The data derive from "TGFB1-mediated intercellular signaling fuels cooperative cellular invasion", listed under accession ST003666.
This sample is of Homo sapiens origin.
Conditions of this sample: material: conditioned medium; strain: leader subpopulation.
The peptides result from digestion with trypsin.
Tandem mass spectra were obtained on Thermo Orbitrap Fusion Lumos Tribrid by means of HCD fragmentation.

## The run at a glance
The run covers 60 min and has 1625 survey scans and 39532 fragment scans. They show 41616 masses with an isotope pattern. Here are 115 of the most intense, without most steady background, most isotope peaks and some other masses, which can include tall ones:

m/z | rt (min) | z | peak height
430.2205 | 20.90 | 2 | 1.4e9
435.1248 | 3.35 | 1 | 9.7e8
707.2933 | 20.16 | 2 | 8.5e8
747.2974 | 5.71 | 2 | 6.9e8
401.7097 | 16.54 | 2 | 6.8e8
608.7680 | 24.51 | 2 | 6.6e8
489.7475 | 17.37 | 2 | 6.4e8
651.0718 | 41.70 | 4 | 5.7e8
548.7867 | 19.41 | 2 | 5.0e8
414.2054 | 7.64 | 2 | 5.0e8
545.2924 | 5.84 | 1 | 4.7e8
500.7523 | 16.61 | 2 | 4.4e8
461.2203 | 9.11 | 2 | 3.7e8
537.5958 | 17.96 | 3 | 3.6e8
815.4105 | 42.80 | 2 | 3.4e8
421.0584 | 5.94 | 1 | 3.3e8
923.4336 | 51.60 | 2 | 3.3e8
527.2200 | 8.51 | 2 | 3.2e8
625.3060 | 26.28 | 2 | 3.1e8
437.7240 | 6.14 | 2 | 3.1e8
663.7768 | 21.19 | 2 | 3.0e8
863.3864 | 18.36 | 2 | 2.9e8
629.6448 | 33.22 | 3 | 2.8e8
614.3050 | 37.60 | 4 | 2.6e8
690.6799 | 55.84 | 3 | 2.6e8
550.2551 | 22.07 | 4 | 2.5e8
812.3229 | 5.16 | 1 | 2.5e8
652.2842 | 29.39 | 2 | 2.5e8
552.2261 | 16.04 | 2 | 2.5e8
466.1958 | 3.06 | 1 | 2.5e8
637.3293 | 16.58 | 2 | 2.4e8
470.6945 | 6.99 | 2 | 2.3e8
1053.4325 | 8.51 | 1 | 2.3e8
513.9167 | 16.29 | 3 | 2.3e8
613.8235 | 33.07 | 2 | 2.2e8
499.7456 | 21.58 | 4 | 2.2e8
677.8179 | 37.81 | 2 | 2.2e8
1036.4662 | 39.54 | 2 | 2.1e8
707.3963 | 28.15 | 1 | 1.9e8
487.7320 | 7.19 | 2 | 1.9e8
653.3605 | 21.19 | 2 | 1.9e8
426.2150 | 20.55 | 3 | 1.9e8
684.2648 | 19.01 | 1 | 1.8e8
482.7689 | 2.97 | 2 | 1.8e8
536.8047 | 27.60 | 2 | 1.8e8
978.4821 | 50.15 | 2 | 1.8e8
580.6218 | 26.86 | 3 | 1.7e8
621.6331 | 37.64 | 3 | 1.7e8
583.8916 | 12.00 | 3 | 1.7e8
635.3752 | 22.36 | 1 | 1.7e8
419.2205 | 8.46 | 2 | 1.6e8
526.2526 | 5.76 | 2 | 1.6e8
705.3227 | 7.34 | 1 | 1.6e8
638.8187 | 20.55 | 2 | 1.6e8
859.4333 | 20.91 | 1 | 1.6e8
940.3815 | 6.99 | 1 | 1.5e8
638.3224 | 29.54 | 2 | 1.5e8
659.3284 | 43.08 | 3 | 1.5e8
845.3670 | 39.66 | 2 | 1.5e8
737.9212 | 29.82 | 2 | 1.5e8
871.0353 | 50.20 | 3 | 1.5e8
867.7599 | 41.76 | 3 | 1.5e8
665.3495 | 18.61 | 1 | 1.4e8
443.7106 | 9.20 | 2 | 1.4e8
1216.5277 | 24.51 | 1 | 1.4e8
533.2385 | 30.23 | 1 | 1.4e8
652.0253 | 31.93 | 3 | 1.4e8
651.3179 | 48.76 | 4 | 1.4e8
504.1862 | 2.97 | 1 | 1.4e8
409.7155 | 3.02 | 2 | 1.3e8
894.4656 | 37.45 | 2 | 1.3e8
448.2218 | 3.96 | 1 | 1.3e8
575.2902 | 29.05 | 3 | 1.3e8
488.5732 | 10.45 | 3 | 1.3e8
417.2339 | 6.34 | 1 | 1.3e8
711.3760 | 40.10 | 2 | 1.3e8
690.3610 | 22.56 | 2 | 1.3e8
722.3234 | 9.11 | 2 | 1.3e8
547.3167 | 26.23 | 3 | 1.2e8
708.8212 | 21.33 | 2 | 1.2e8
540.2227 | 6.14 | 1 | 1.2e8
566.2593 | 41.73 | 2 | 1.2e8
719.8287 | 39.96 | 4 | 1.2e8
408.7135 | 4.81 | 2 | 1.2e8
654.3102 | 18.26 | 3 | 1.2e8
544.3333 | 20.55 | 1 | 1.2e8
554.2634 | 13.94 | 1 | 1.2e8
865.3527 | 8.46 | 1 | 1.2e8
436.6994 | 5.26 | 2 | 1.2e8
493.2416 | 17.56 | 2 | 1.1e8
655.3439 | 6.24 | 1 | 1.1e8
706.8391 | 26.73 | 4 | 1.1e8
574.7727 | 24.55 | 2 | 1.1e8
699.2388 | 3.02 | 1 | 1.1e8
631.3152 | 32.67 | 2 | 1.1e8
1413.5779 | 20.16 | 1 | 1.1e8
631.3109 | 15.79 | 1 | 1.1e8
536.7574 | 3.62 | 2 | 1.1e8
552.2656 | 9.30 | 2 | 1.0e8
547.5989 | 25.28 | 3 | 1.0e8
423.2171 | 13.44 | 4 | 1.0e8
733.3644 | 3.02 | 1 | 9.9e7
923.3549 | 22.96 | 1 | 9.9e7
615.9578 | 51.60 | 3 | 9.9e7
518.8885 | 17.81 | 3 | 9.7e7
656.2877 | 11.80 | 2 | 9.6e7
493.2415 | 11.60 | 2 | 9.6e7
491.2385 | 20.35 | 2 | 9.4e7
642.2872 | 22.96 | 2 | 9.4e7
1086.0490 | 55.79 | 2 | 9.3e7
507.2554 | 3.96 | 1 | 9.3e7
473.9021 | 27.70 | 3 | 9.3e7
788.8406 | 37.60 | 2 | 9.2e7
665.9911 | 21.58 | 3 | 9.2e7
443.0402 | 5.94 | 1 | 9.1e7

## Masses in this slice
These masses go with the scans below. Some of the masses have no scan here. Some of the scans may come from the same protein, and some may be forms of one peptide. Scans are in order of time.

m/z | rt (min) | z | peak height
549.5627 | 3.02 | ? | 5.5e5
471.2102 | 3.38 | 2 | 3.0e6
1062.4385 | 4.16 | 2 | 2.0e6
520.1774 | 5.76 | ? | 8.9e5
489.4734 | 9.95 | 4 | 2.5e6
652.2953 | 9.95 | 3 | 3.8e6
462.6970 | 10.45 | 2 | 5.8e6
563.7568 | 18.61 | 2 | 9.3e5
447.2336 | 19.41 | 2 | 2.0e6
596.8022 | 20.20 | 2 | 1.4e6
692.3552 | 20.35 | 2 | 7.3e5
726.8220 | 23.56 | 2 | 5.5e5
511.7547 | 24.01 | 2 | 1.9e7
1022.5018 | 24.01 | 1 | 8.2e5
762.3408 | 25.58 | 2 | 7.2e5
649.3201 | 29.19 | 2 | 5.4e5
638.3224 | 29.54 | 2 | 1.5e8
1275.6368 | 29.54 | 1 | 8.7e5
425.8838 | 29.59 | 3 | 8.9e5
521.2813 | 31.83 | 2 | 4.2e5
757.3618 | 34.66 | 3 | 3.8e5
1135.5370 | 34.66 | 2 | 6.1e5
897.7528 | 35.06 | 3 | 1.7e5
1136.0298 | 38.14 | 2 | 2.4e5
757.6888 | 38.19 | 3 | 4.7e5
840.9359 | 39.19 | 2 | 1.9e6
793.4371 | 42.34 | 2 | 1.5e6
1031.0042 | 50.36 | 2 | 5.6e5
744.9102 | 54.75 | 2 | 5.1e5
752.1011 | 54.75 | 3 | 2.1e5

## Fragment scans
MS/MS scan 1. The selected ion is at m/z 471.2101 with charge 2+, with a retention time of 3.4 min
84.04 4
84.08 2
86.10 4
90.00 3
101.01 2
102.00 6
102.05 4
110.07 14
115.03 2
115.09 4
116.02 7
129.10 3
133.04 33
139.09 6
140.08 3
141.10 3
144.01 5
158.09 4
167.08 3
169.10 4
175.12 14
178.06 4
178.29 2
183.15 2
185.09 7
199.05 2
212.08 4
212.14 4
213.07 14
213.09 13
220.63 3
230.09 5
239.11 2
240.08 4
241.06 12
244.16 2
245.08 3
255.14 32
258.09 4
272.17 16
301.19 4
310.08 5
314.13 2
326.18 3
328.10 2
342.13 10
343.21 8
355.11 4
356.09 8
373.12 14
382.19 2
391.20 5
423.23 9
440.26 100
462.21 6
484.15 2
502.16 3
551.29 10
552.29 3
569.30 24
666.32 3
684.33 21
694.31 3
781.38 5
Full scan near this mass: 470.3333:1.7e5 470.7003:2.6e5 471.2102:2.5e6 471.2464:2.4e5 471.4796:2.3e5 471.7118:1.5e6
Peptide candidates: {"C(cam)PDEPAPR": "very high"}
Annotation: 84.04 immonium E-H2O, 102.05 immonium E, 133.04 a1, 141.10 int PA-CO, 158.09 y1-NH3, 169.10 int PA, 175.12 y1, 185.09 int PD-CO, 213.09 int PD, 220.63 y4^2, 230.09 a2, 240.08 b2-H2O, 245.08 int DE, 255.14 y2-NH3, 258.09 b2, 272.17 y2, 326.18 y3-NH3, 342.13 int PDE, 343.21 y3, 355.11 b3-H2O, 373.12 b3, 382.19 y7-H2O^2, 391.20 y7^2, 423.23 y4-NH3, 440.26 y4, 462.21 parent-H2O^2, 484.15 b4-H2O, 502.16 b4, 551.29 y5-H2O, 569.30 y5, 666.32 y6-H2O, 684.33 y6, 781.38 y7

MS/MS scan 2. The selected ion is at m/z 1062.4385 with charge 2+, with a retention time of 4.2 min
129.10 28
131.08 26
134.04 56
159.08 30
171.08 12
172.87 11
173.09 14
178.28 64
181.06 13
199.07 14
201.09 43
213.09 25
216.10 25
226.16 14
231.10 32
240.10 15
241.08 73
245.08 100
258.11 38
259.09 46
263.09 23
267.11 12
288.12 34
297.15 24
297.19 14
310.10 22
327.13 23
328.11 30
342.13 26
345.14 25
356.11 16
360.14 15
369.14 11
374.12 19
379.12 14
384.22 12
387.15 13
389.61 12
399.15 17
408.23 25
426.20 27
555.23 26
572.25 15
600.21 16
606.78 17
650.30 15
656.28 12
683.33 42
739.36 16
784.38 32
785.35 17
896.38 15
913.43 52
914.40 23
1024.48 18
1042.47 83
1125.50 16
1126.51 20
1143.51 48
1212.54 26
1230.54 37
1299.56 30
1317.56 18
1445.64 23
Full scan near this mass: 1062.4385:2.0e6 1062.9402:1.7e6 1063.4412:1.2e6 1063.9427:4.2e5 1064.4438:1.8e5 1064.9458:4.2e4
Peptide candidates: {"KPAQEETEETSSQESAEED": "very high"}
Annotation: 131.08 int SA-CO, 134.04 y1, 159.08 int SA, 173.09 int AE-CO, 201.09 int AE, 213.09 int ET-H2O, 216.10 int SQ, 226.16 b2, 231.10 int ET, 240.10 int QE-H2O, 241.08 int EE-H2O, 245.08 y2-H2O, 258.11 int QE, 259.09 int EE, 263.09 y2, 288.12 int ESA, 297.15 int PAQ, 297.19 b3, 327.13 int SQE-H2O, 342.13 int EET-H2O, 345.14 int SQE, 360.14 int EET, 369.14 int QEE-H2O, 374.12 y3-H2O, 387.15 int QEE, 408.23 b4-NH3, 572.25 b10^2, 606.78 b11-H2O^2, 650.30 b12-H2O^2, 656.28 int PAQEET, 683.33 b6, 784.38 b7, 896.38 b8-NH3, 913.43 b8, 1042.47 b9, 1125.50 b10-H2O, 1126.51 b10-NH3, 1143.51 b10, 1212.54 b11-H2O, 1230.54 b11, 1299.56 b12-H2O, 1317.56 b12, 1445.64 b13

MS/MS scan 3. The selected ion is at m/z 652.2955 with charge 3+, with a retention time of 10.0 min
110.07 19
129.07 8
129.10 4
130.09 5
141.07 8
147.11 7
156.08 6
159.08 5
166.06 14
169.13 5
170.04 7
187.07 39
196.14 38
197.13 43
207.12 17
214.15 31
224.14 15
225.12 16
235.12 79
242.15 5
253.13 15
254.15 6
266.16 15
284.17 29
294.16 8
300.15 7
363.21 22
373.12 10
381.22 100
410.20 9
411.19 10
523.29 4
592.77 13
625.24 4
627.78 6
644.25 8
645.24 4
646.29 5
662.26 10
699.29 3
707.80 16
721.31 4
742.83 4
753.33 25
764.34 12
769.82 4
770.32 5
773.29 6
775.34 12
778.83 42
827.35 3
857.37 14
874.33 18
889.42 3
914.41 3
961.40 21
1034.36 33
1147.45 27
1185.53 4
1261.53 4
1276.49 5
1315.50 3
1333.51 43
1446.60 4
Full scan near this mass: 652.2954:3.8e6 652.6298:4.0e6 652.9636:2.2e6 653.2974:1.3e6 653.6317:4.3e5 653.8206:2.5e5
Peptide candidates: {"QLGELC(cam)TERDPC(cam)DPHK": "very high"}
Annotation: 110.07 immonium H, 129.10 y1-H2O, 130.09 y1-NH3, 147.11 y1, 159.08 int GE-CO, 187.07 int GE, 207.12 int PH-CO, 214.15 a2, 224.14 b2-H2O, 225.12 b2-NH3, 235.12 int PH, 242.15 b2, 266.16 y2-H2O, 284.17 y2, 300.15 int LGE, 363.21 y3-H2O, 373.12 int DPC(cam), 381.22 y3, 410.20 b4-H2O, 411.19 b4-NH3, 523.29 b5-H2O, 592.77 b10-H2O^2, 627.78 y10^2, 646.29 parent-H2O^3, 707.80 y11^2, 721.31 b12-H2O^2, 753.33 y6, 764.34 y12^2, 778.83 b13-H2O^2, 827.35 b14-H2O^2, 857.37 y14^2, 1185.53 b10-NH3

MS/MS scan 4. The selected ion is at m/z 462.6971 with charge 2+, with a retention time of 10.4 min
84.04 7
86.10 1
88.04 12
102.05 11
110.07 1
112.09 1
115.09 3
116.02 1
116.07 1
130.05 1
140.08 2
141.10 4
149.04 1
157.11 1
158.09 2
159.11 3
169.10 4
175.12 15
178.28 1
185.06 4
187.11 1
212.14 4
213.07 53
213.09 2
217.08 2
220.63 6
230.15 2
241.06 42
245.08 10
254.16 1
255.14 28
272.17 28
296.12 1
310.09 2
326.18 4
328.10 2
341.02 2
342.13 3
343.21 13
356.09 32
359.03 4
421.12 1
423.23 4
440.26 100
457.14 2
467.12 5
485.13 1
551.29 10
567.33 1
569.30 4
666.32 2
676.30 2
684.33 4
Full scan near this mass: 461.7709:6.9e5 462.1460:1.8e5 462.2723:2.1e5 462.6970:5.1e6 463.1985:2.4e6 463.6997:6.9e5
Against scan 1, this peptide measures about 17.03 Da lighter. Shared peaks include scan 1's y1, y2, y3, y4, y4^2, y5 and y6. Shifted by that mass: that scan's b2 to 241.06, b3 to 356.09, b4 to 485.13.
Peptide candidates: {"C(pyrocam)PDEPAPR": "moderate"}
Annotation: 84.04 immonium E-H2O, 88.04 immonium D, 102.05 immonium E, 112.09 immonium R-NH3, 116.02 a1, 141.10 int PA-CO, 157.11 y1-H2O, 158.09 y1-NH3, 169.10 int PA, 175.12 y1, 213.07 a2, 213.09 int PD, 217.08 int DE-CO, 220.63 y4^2, 241.06 b2, 245.08 int DE, 254.16 y2-H2O, 255.14 y2-NH3, 272.17 y2, 326.18 y3-NH3, 328.10 a3, 342.13 int PDE, 343.21 y3, 356.09 b3, 423.23 y4-NH3, 440.26 y4, 457.14 a4, 467.12 b4-H2O, 485.13 b4, 551.29 y5-H2O, 569.30 y5, 666.32 y6-H2O, 684.33 y6

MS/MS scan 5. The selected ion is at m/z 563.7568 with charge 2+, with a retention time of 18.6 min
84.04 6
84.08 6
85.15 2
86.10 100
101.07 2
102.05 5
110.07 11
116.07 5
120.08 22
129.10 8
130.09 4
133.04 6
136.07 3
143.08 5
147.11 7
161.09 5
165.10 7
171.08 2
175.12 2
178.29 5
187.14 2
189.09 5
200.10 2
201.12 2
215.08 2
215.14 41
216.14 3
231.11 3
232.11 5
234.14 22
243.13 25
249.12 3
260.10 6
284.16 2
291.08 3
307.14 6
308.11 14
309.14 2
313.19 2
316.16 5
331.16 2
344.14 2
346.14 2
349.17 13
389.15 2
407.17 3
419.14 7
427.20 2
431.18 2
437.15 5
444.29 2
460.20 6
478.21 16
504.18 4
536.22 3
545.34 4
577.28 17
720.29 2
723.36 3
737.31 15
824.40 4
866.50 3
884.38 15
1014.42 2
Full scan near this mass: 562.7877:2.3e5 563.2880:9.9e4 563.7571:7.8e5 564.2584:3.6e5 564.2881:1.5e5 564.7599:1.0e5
Peptide candidates: {"IEFC(cam)VEDSK": "very high"}
Annotation: 84.04 immonium E-H2O, 84.08 immonium K-NH3, 86.10 immonium L/I, 102.05 immonium E, 120.08 immonium F, 129.10 y1-H2O, 130.09 y1-NH3, 133.04 immonium C(cam), 147.11 y1, 215.14 a2, 216.14 y2-H2O, 232.11 int C(cam)V-CO, 234.14 y2, 243.13 b2, 260.10 int C(cam)V, 308.11 int FC(cam), 331.16 y3-H2O, 344.14 int VED, 349.17 y3, 389.15 int C(cam)VE, 419.14 int EFC(cam)-H2O, 431.18 int VEDS, 437.15 int EFC(cam), 460.20 y4-H2O, 478.21 y4, 504.18 int C(cam)VED, 536.22 int EFC(cam)V, 577.28 y5, 720.29 y6-NH3, 737.31 y6, 884.38 y7

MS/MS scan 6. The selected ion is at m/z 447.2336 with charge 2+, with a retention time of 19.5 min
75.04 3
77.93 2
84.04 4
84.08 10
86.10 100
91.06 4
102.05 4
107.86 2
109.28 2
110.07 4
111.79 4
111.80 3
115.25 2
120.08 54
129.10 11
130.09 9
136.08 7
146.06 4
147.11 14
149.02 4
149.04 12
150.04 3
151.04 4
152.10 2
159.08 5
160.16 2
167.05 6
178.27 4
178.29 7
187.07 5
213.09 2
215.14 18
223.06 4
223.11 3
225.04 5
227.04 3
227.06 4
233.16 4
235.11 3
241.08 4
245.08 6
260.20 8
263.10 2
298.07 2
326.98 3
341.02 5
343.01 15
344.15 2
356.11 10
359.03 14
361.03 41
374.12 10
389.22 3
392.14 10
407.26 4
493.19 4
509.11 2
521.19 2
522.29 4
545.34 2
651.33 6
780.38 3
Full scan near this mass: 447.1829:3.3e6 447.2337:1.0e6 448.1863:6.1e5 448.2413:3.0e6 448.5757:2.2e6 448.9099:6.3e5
Peptide candidates: {"LEEDFIK": "high"}
Annotation: 84.04 immonium E-H2O, 84.08 immonium K-NH3, 86.10 immonium L/I, 102.05 immonium E, 120.08 immonium F, 129.10 y1-H2O, 130.09 y1-NH3, 147.11 y1, 215.14 a2, 227.06 int ED-H2O, 235.11 int DF-CO, 245.08 int ED, 260.20 y2, 263.10 int DF, 356.11 int EED-H2O, 374.12 int EED, 392.14 int EDF, 407.26 y3, 522.29 y4, 651.33 y5

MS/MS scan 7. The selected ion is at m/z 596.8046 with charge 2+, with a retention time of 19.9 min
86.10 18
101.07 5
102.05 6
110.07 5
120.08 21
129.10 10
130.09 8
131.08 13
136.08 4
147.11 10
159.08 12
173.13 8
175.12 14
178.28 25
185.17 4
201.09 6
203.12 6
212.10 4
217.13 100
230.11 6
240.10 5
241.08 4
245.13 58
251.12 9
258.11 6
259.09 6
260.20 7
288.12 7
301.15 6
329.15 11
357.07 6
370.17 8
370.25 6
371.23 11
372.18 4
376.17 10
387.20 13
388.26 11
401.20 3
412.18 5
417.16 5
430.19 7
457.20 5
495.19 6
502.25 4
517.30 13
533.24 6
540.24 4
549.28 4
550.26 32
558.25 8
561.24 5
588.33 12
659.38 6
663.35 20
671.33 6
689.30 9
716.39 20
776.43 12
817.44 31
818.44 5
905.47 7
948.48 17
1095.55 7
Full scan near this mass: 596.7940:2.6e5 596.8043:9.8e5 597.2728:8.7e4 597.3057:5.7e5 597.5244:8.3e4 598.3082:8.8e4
Peptide candidates: {"PFMTGAAEQIK": "very high"}
Annotation: 86.10 immonium L/I, 101.07 immonium Q, 102.05 immonium E, 120.08 immonium F, 129.10 y1-H2O, 130.09 y1-NH3, 131.08 int TG-CO, 147.11 y1, 159.08 int TG, 201.09 int AE, 212.10 int TGA-H2O, 217.13 a2, 230.11 int TGA, 240.10 int EQ-H2O, 245.13 b2, 258.11 int EQ, 260.20 y2, 301.15 int TGAA, 329.15 int AEQ, 370.25 y3-H2O, 371.23 y3-NH3, 376.17 b3, 388.26 y3, 517.30 y4, 588.33 y5, 659.38 y6, 716.39 y7, 817.44 y8, 948.48 y9, 1095.55 y10

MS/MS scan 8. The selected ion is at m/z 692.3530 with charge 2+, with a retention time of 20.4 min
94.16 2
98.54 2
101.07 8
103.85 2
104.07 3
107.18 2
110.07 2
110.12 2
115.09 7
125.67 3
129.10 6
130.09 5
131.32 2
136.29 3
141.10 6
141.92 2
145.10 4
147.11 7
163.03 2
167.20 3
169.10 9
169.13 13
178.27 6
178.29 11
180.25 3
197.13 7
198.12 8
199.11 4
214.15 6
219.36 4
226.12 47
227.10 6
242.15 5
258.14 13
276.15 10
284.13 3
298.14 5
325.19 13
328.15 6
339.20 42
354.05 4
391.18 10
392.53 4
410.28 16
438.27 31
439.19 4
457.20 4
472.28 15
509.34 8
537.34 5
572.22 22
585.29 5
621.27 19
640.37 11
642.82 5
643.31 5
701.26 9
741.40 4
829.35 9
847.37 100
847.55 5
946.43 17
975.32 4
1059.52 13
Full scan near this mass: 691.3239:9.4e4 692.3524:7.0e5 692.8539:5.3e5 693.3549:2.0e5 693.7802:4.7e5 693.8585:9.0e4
Peptide candidates: {"VPQLVPETEDEK": "very high"}
Annotation: 101.07 immonium Q, 129.10 y1-H2O, 130.09 y1-NH3, 147.11 y1, 169.13 a2, 197.13 b2, 198.12 int PQ-CO, 199.11 int PE-CO, 214.15 int QL-CO, 226.12 int PQ, 227.10 int PE, 242.15 int QL, 258.14 y2-H2O, 276.15 y2, 325.19 b3, 328.15 int PET, 339.20 int PQL, 391.18 y3, 410.28 a4, 438.27 b4, 509.34 a5, 537.34 b5, 572.22 int PETED, 585.29 y10-H2O^2, 621.27 y5, 642.82 y11^2, 701.26 int PETEDE, 829.35 y7-H2O, 847.37 y7, 946.43 y8, 1059.52 y9

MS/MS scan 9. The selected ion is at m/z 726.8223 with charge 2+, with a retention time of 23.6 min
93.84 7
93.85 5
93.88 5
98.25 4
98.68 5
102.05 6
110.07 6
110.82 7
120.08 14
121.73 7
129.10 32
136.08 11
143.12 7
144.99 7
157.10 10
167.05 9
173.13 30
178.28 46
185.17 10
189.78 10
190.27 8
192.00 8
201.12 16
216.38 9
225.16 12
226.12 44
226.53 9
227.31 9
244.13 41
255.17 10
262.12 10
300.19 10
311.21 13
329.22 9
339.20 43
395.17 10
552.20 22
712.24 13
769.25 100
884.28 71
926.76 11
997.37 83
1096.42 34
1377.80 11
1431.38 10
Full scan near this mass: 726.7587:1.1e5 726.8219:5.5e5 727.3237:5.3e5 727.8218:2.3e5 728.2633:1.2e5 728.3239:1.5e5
Peptide candidates: {"GVSLVLDGC(cam)GC(cam)C(cam)R": "very high"}
Annotation: 129.10 a2, 157.10 b2, 173.13 int SL-CO, 201.12 int SL, 226.12 b3-H2O, 244.13 b3, 300.19 int VSL, 339.20 b4-H2O, 552.20 y4, 712.24 y5, 769.25 y6, 884.28 y7, 997.37 y8, 1096.42 y9

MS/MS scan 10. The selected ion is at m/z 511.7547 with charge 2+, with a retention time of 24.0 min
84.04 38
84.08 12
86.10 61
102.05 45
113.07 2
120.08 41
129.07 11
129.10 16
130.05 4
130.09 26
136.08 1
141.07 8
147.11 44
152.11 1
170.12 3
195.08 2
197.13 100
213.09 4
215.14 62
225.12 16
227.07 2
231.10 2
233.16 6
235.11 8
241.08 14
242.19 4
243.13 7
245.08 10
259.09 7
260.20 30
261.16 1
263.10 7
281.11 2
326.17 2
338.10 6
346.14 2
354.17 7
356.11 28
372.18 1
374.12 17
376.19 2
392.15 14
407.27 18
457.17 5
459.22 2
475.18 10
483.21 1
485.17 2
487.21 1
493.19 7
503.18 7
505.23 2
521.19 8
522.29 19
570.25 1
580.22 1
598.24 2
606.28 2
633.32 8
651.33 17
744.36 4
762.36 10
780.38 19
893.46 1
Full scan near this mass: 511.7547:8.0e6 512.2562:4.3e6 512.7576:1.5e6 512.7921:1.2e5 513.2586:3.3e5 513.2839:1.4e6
Against scan 6, the neutral mass is about 129.04 Da heavier. The peaks in common include scan 6's y1, y2, y3, y4 and y5.
Peptide candidates: {"ELEEDFIK": "very high"}
Annotation: 84.04 immonium E-H2O, 84.08 immonium K-NH3, 86.10 immonium L/I, 102.05 a1, 120.08 immonium F, 129.10 y1-H2O, 130.09 y1-NH3, 147.11 y1, 215.14 a2, 225.12 b2-H2O, 227.07 int ED-H2O, 231.10 int EE-CO, 233.16 int FI-CO, 235.11 int DF-CO, 241.08 int EE-H2O, 242.19 y2-H2O, 243.13 b2, 245.08 int ED, 259.09 int EE, 260.20 y2, 261.16 int FI, 263.10 int DF, 326.17 y5^2, 354.17 b3-H2O, 356.11 int EED-H2O, 372.18 b3, 374.12 int EED, 376.19 int DFI, 392.15 int EDF, 407.27 y3, 483.21 b4-H2O, 487.21 int LEED, 505.23 int EDFI, 521.19 int EEDF, 522.29 y4, 598.24 b5-H2O, 633.32 y5-H2O, 651.33 y5, 762.36 y6-H2O, 780.38 y6, 893.46 y7

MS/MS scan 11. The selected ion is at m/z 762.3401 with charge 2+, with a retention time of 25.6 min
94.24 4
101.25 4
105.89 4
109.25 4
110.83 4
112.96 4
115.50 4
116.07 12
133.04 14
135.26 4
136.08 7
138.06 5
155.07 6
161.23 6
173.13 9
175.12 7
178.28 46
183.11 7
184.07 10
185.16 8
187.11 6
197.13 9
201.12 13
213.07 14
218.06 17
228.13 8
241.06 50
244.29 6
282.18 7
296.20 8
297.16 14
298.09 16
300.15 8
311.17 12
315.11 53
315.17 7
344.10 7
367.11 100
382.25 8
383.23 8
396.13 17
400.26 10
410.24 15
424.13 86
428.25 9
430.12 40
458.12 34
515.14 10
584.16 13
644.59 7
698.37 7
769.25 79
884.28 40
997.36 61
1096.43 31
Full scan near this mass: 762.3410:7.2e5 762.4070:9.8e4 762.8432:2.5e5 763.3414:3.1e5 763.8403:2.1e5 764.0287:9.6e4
Against scan 9, this peptide measures about 71.04 Da heavier. Recurring here: scan 9's y6, y7, y8 and y9. Moved by the same mass: that scan's b2 to 228.13 (b3 here), b3 to 315.17 (b4 here).
Peptide candidates: {"AGVSLVLDGC(cam)GC(cam)C(cam)R": "very high"}
Annotation: 133.04 immonium C(cam), 175.12 y1, 228.13 b3, 297.16 b4-H2O, 315.17 b4, 400.26 a5, 410.24 b5-H2O, 428.25 b5, 769.25 y6, 884.28 y7, 997.36 y8, 1096.43 y9

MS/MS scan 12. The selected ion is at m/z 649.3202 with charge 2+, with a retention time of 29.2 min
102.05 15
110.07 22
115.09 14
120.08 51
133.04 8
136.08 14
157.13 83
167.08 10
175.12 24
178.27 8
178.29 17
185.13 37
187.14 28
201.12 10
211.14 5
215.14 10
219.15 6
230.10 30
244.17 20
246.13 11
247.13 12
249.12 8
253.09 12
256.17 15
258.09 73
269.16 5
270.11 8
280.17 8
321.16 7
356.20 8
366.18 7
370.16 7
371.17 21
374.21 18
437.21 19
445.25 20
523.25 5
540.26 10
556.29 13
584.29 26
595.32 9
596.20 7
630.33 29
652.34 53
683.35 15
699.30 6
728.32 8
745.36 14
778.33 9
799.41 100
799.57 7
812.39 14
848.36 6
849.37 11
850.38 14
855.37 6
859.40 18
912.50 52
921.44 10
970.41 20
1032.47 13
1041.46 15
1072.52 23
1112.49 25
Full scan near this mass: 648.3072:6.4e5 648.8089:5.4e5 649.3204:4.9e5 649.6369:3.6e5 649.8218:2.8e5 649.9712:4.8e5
Peptide candidates: {"GAPC(cam)IFGGTVYR": "very high"}
Annotation: 120.08 immonium F, 133.04 immonium C(cam), 136.08 immonium Y, 175.12 y1, 321.16 y2-NH3, 371.17 int PC(cam)I, 595.32 y5, 652.34 y6, 799.41 y7, 912.50 y8, 1072.52 y9

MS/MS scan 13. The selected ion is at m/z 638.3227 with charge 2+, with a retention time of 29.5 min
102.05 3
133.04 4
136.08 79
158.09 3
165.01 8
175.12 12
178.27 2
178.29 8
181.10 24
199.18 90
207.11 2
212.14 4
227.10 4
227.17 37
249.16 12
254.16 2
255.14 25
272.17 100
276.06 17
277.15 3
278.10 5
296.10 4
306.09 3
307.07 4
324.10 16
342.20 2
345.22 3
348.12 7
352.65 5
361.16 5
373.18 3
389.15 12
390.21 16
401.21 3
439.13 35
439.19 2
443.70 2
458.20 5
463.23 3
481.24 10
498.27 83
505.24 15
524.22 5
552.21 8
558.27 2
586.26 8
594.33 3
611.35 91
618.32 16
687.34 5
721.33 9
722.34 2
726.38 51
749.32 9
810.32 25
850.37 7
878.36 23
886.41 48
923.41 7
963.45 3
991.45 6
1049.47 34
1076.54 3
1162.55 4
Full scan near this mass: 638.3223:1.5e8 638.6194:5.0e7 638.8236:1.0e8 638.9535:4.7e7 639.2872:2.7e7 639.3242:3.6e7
Peptide candidates: {"LIYYASKDM(ox)R": "high"}
Annotation: 136.08 immonium Y, 158.09 y1-NH3, 175.12 y1, 199.18 a2, 227.17 b2, 373.18 y3-CH4SO, 443.70 y7^2, 886.41 y7, 1049.47 y8, 1162.55 y9

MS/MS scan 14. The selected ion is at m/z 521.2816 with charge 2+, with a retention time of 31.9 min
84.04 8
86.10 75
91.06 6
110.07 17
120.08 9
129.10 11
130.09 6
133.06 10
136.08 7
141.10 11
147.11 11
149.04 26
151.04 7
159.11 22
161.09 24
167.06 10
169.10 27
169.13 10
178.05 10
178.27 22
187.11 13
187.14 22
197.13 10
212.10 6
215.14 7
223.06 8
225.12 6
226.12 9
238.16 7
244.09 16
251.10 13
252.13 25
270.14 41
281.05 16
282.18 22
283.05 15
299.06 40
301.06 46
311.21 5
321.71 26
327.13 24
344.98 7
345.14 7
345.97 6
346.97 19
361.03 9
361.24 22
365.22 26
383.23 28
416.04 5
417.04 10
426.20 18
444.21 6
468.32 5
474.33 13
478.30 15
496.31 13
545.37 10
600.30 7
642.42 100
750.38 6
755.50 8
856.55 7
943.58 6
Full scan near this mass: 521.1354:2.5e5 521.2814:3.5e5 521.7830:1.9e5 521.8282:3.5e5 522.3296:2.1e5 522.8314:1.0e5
Peptide candidates: {"DQTVVGPALAA": "moderate"}
Annotation: 84.04 immonium Q-NH3, 86.10 immonium L/I, 161.09 y2, 244.09 b2, 327.13 b3-H2O, 345.14 b3, 426.20 b4-H2O, 444.21 b4, 600.30 b6, 750.38 b8-H2O

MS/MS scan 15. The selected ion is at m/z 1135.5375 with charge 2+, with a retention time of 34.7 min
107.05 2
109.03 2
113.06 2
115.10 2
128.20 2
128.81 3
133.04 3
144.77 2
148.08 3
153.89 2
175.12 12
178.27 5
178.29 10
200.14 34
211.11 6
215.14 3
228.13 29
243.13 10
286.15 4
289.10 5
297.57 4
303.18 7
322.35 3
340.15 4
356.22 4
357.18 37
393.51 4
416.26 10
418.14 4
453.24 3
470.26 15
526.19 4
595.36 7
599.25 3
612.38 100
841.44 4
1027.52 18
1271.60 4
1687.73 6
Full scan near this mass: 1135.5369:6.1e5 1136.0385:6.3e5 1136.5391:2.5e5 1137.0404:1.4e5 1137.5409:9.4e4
Peptide candidates: {"NIELIC(cam)QENEGENDPVLQR": "very high"}
Annotation: 133.04 immonium C(cam), 175.12 y1, 200.14 a2, 211.11 b2-NH3, 215.14 int IE-CO, 228.13 b2, 243.13 int IE, 286.15 y2-NH3, 289.10 int C(cam)Q, 303.18 y2, 340.15 b3-NH3, 356.22 int IEL, 357.18 b3, 416.26 y3, 418.14 int C(cam)QE, 470.26 b4, 595.36 y5-NH3, 612.38 y5, 1027.52 y9, 1687.73 y14

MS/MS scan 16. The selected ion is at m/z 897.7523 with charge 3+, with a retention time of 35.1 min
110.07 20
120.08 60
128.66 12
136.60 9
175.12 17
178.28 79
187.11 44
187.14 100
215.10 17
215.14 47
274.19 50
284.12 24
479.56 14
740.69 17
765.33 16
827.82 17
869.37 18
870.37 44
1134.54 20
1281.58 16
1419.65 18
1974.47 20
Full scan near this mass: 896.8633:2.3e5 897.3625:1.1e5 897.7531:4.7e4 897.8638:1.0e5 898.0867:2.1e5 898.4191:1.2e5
Peptide candidates: {"TIVPGEQGAEYQHFIQQC(cam)TDDVR": "high"}
Annotation: 110.07 immonium H, 120.08 immonium F, 175.12 y1, 187.11 int DV-CO, 187.14 a2, 215.10 int DV, 215.14 b2, 274.19 y2, 284.12 int PGE, 765.33 y6, 1134.54 y9, 1281.58 y10

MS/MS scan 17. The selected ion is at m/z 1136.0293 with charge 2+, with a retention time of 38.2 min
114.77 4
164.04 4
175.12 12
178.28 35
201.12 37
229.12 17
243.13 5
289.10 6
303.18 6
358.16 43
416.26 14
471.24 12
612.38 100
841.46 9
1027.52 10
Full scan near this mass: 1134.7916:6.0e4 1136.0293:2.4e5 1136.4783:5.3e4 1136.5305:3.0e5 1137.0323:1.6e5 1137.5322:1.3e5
Relative to scan 15, the neutral mass is about 0.98 Da heavier. The peaks in common include scan 15's y1, y2, y3, y5 and y9. Shifted by that mass: scan 15's b2 to 229.12, b3 to 358.16, b4 to 471.24.
Peptide candidates: {"N(deam)IELIC(cam)QENEGENDPVLQR": "very high"}
Annotation: 175.12 y1, 201.12 a2, 229.12 b2, 243.13 int IE, 289.10 int C(cam)Q, 303.18 y2, 358.16 b3, 416.26 y3, 471.24 b4, 612.38 y5, 841.46 y7, 1027.52 y9

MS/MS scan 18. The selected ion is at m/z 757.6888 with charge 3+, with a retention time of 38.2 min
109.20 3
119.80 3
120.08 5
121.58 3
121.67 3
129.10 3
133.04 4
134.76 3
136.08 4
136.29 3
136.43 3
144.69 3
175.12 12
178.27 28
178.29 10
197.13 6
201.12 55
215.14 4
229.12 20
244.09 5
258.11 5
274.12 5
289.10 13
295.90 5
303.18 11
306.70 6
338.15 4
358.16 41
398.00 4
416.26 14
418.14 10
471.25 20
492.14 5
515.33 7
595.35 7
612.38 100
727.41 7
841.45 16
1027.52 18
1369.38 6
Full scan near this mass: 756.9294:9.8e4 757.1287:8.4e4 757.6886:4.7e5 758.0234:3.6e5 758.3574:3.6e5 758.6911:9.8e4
Same neutral mass as scan 17, in a different charge state and at about the same time. The peaks in common include scan 17's b3, b4, y1, y2, y3, y5, y7 and y9.
Peptide candidates: {"N(deam)IELIC(cam)QENEGENDPVLQR": "very high"}
Annotation: 133.04 immonium C(cam), 175.12 y1, 197.13 int PV, 201.12 a2, 229.12 b2, 258.11 int QE, 289.10 int C(cam)Q, 303.18 y2, 306.70 y5^2, 358.16 b3, 416.26 y3, 418.14 int C(cam)QE, 471.25 b4, 515.33 y4, 595.35 y5-NH3, 612.38 y5, 727.41 y6, 841.45 y7, 1027.52 y9

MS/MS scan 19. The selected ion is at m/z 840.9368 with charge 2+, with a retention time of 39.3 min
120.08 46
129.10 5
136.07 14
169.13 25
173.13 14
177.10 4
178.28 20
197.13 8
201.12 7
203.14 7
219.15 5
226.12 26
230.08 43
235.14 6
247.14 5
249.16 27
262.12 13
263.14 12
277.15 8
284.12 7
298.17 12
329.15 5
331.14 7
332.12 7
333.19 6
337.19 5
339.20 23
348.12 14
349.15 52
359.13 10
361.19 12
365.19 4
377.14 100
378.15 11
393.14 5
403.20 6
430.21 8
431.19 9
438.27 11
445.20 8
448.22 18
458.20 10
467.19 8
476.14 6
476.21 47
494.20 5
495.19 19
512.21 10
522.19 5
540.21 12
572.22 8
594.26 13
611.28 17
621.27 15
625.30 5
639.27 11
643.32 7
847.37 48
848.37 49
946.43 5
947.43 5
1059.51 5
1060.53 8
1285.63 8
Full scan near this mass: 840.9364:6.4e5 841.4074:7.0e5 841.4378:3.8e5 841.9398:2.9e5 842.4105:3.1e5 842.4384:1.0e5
Compared with scan 8, this peptide measures about 297.17 Da heavier. Shared peaks include that scan's y5, y7, y8 and y9.
Peptide candidates: {"SLPVPQLVPETEDEK": "high"}
Annotation: 129.10 y1-H2O, 173.13 a2, 201.12 b2, 298.17 b3, 621.27 y5, 847.37 y7, 848.37 y7 13C, 946.43 y8, 947.43 y8 13C, 1059.51 y9

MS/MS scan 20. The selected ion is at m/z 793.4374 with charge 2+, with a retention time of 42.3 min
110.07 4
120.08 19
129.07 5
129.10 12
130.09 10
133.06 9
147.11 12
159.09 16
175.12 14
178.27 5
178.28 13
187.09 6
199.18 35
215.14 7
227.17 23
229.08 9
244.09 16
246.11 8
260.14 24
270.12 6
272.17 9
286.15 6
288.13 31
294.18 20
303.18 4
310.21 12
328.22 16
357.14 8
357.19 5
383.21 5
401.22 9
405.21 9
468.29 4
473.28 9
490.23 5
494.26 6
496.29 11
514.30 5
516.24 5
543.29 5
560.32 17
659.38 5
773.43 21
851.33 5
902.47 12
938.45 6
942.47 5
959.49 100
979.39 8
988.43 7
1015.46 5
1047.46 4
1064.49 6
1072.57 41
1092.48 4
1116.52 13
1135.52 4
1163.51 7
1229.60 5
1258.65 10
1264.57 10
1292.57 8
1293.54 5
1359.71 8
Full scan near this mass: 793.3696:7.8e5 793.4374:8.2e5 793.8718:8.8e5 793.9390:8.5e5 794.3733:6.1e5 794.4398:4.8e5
Peptide candidates: {"LITWIGENVSGLQR": "very high"}
Annotation: 159.09 immonium W, 175.12 y1, 199.18 a2, 215.14 int IT, 227.17 b2, 244.09 int EN, 260.14 int TW-CO, 270.12 int TW-H2O, 286.15 y2-NH3, 288.13 int TW, 303.18 y2, 310.21 b3-H2O, 328.22 b3, 383.21 int ITW-H2O, 401.22 int ITW, 473.28 y4, 496.29 b4-H2O, 514.30 b4, 543.29 y5-NH3, 560.32 y5, 659.38 y6, 773.43 y7, 902.47 y8, 959.49 y9, 1072.57 y10, 1258.65 y11, 1359.71 y12

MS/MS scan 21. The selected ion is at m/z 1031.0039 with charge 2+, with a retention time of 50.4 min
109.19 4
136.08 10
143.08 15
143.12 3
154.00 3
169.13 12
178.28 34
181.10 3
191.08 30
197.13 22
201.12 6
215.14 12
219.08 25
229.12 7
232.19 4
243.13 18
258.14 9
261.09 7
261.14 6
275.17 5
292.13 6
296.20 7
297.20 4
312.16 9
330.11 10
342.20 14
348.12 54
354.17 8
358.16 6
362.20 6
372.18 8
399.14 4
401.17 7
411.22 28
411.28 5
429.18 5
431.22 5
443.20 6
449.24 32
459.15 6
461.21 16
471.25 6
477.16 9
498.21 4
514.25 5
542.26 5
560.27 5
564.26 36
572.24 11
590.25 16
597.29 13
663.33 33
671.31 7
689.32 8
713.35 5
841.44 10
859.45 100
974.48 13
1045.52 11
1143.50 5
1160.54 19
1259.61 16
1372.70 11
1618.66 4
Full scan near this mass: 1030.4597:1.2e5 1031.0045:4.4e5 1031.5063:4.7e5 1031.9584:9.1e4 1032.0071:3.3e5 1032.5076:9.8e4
Peptide candidates: {"SMEIEVLVDADPVVDSSQK": "very high"}
Annotation: 169.13 int PV-CO, 191.08 a2, 197.13 int PV, 201.12 int EV-CO, 215.14 int EI-CO, 219.08 b2, 229.12 int EV, 243.13 int EI, 258.14 y2-NH3, 261.09 int ME, 275.17 y2, 296.20 int PVV, 312.16 int DPV, 330.11 b3-H2O, 342.20 int IEV, 348.12 b3, 354.17 int EIE-H2O, 362.20 y3, 372.18 int EIE, 401.17 int VDAD, 411.22 int DPVV, 431.22 y4-H2O, 443.20 b4-H2O, 449.24 y4, 461.21 b4, 471.25 int EIEV, 514.25 y10-H2O^2, 564.26 y5, 572.24 b5-H2O, 590.25 b5, 663.33 y6, 671.31 b6-H2O, 689.32 b6, 841.44 y8-H2O, 859.45 y8, 974.48 y9, 1045.52 y10, 1160.54 y11, 1259.61 y12, 1372.70 y13

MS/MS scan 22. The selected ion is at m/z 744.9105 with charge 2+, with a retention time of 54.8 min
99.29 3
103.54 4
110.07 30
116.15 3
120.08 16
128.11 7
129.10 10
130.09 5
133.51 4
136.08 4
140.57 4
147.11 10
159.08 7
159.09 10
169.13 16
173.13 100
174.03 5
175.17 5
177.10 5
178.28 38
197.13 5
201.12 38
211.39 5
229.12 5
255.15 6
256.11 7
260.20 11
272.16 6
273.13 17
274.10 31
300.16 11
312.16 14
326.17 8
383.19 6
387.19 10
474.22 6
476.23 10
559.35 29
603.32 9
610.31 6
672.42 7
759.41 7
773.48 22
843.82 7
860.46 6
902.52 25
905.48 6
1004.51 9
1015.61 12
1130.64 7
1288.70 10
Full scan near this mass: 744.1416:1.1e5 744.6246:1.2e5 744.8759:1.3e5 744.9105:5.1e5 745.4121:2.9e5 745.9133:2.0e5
Peptide candidates: {"SISADIETIGEILK": "very high"}
Annotation: 129.10 y1-H2O, 130.09 y1-NH3, 147.11 y1, 159.08 int SA, 173.13 a2, 201.12 b2, 229.12 int DI, 260.20 y2, 272.16 int ISA, 274.10 int SAD, 300.16 int ADI, 387.19 int ISAD, 474.22 b5, 559.35 y5, 672.42 y6, 773.48 y7, 902.52 y8, 1015.61 y9, 1130.64 y10, 1288.70 y12

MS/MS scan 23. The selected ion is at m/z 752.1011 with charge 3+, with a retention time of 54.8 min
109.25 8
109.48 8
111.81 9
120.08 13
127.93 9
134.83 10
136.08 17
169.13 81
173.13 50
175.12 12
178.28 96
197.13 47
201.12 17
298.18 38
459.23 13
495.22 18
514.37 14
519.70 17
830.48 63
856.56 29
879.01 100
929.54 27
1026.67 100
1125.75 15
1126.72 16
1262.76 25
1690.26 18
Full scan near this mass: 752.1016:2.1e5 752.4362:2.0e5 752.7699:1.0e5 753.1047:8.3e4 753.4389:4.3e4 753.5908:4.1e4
Peptide candidates: {"SIPVTPPGQDHVAVTIQLLLR": "very high"}
Annotation: 169.13 int PV-CO, 173.13 a2, 175.12 y1, 197.13 int PV, 201.12 b2, 298.18 b3, 495.22 int PPGQD, 514.37 y4, 830.48 y15^2, 856.56 y7, 879.01 y16^2, 929.54 y17^2, 1026.67 y9, 1125.75 y10

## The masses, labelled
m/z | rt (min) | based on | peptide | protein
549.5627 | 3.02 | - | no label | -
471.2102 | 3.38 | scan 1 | C(cam)PDEPAPR | CCN2
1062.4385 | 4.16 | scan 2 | KPAQEETEETSSQESAEED | HMGA2
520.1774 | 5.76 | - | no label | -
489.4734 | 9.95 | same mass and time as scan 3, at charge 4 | QLGELC(cam)TERDPC(cam)DPHK | CCN2
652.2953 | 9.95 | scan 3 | QLGELC(cam)TERDPC(cam)DPHK | CCN2
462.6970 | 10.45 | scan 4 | C(pyrocam)PDEPAPR (uncertain) | CCN2, if the peptide is right
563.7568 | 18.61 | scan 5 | IEFC(cam)VEDSK | PTGES3
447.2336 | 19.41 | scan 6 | LEEDFIK | COTL1
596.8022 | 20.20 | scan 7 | PFMTGAAEQIK | TPT1 (or a close relative)
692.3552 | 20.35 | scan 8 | VPQLVPETEDEK | ACOT7
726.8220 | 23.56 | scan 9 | GVSLVLDGC(cam)GC(cam)C(cam)R | CCN2
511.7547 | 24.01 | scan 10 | ELEEDFIK | COTL1
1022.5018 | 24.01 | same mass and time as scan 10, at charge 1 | ELEEDFIK | COTL1
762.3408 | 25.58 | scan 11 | AGVSLVLDGC(cam)GC(cam)C(cam)R | CCN2
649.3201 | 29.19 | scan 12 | GAPC(cam)IFGGTVYR | CCN2
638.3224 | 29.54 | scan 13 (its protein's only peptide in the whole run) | LIYYASKDM(ox)R | MROH2B (rests on one peptide)
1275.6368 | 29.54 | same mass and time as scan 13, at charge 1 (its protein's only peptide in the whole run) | LIYYASKDM(ox)R | MROH2B (rests on one peptide)
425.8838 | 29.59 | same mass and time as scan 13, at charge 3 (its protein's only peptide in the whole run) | LIYYASKDM(ox)R | MROH2B (rests on one peptide)
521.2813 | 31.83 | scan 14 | DQTVVGPALAA (uncertain) | CCN2, if the peptide is right
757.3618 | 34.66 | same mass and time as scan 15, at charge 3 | NIELIC(cam)QENEGENDPVLQR | MAPRE1
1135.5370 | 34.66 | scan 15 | NIELIC(cam)QENEGENDPVLQR | MAPRE1
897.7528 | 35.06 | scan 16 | TIVPGEQGAEYQHFIQQC(cam)TDDVR | COTL1
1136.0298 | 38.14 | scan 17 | N(deam)IELIC(cam)QENEGENDPVLQR | MAPRE1
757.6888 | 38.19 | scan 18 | N(deam)IELIC(cam)QENEGENDPVLQR | MAPRE1
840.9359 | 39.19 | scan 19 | SLPVPQLVPETEDEK | ACOT7
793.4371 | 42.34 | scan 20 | LITWIGENVSGLQR | COTL1
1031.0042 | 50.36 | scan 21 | SMEIEVLVDADPVVDSSQK | ACOT7
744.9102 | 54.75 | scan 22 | SISADIETIGEILK | HNRNPK
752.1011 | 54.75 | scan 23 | SIPVTPPGQDHVAVTIQLLLR | PLXNB2

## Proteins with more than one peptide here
- Scans 1, 3, 9, 11 and 12: 5 peptides of CCN family member 2 (CCN2, P29279). These scans cover residues 35-42, 45-58, 63-78 and 100-111 of its 349 residues. Scans 4 and 14 may belong here too.
- Scans 6, 10, 16 and 20: 4 peptides of Coactosin-like protein (COTL1, Q14019). These scans cover residues 35-57, 78-91 and 119-126 of its 142 residues.
- Scans 8, 19 and 21: 3 peptides of Cytosolic acyl coenzyme A thioester hydrolase (ACOT7, O00154). These scans cover residues 303-321 and 341-355 of its 380 residues.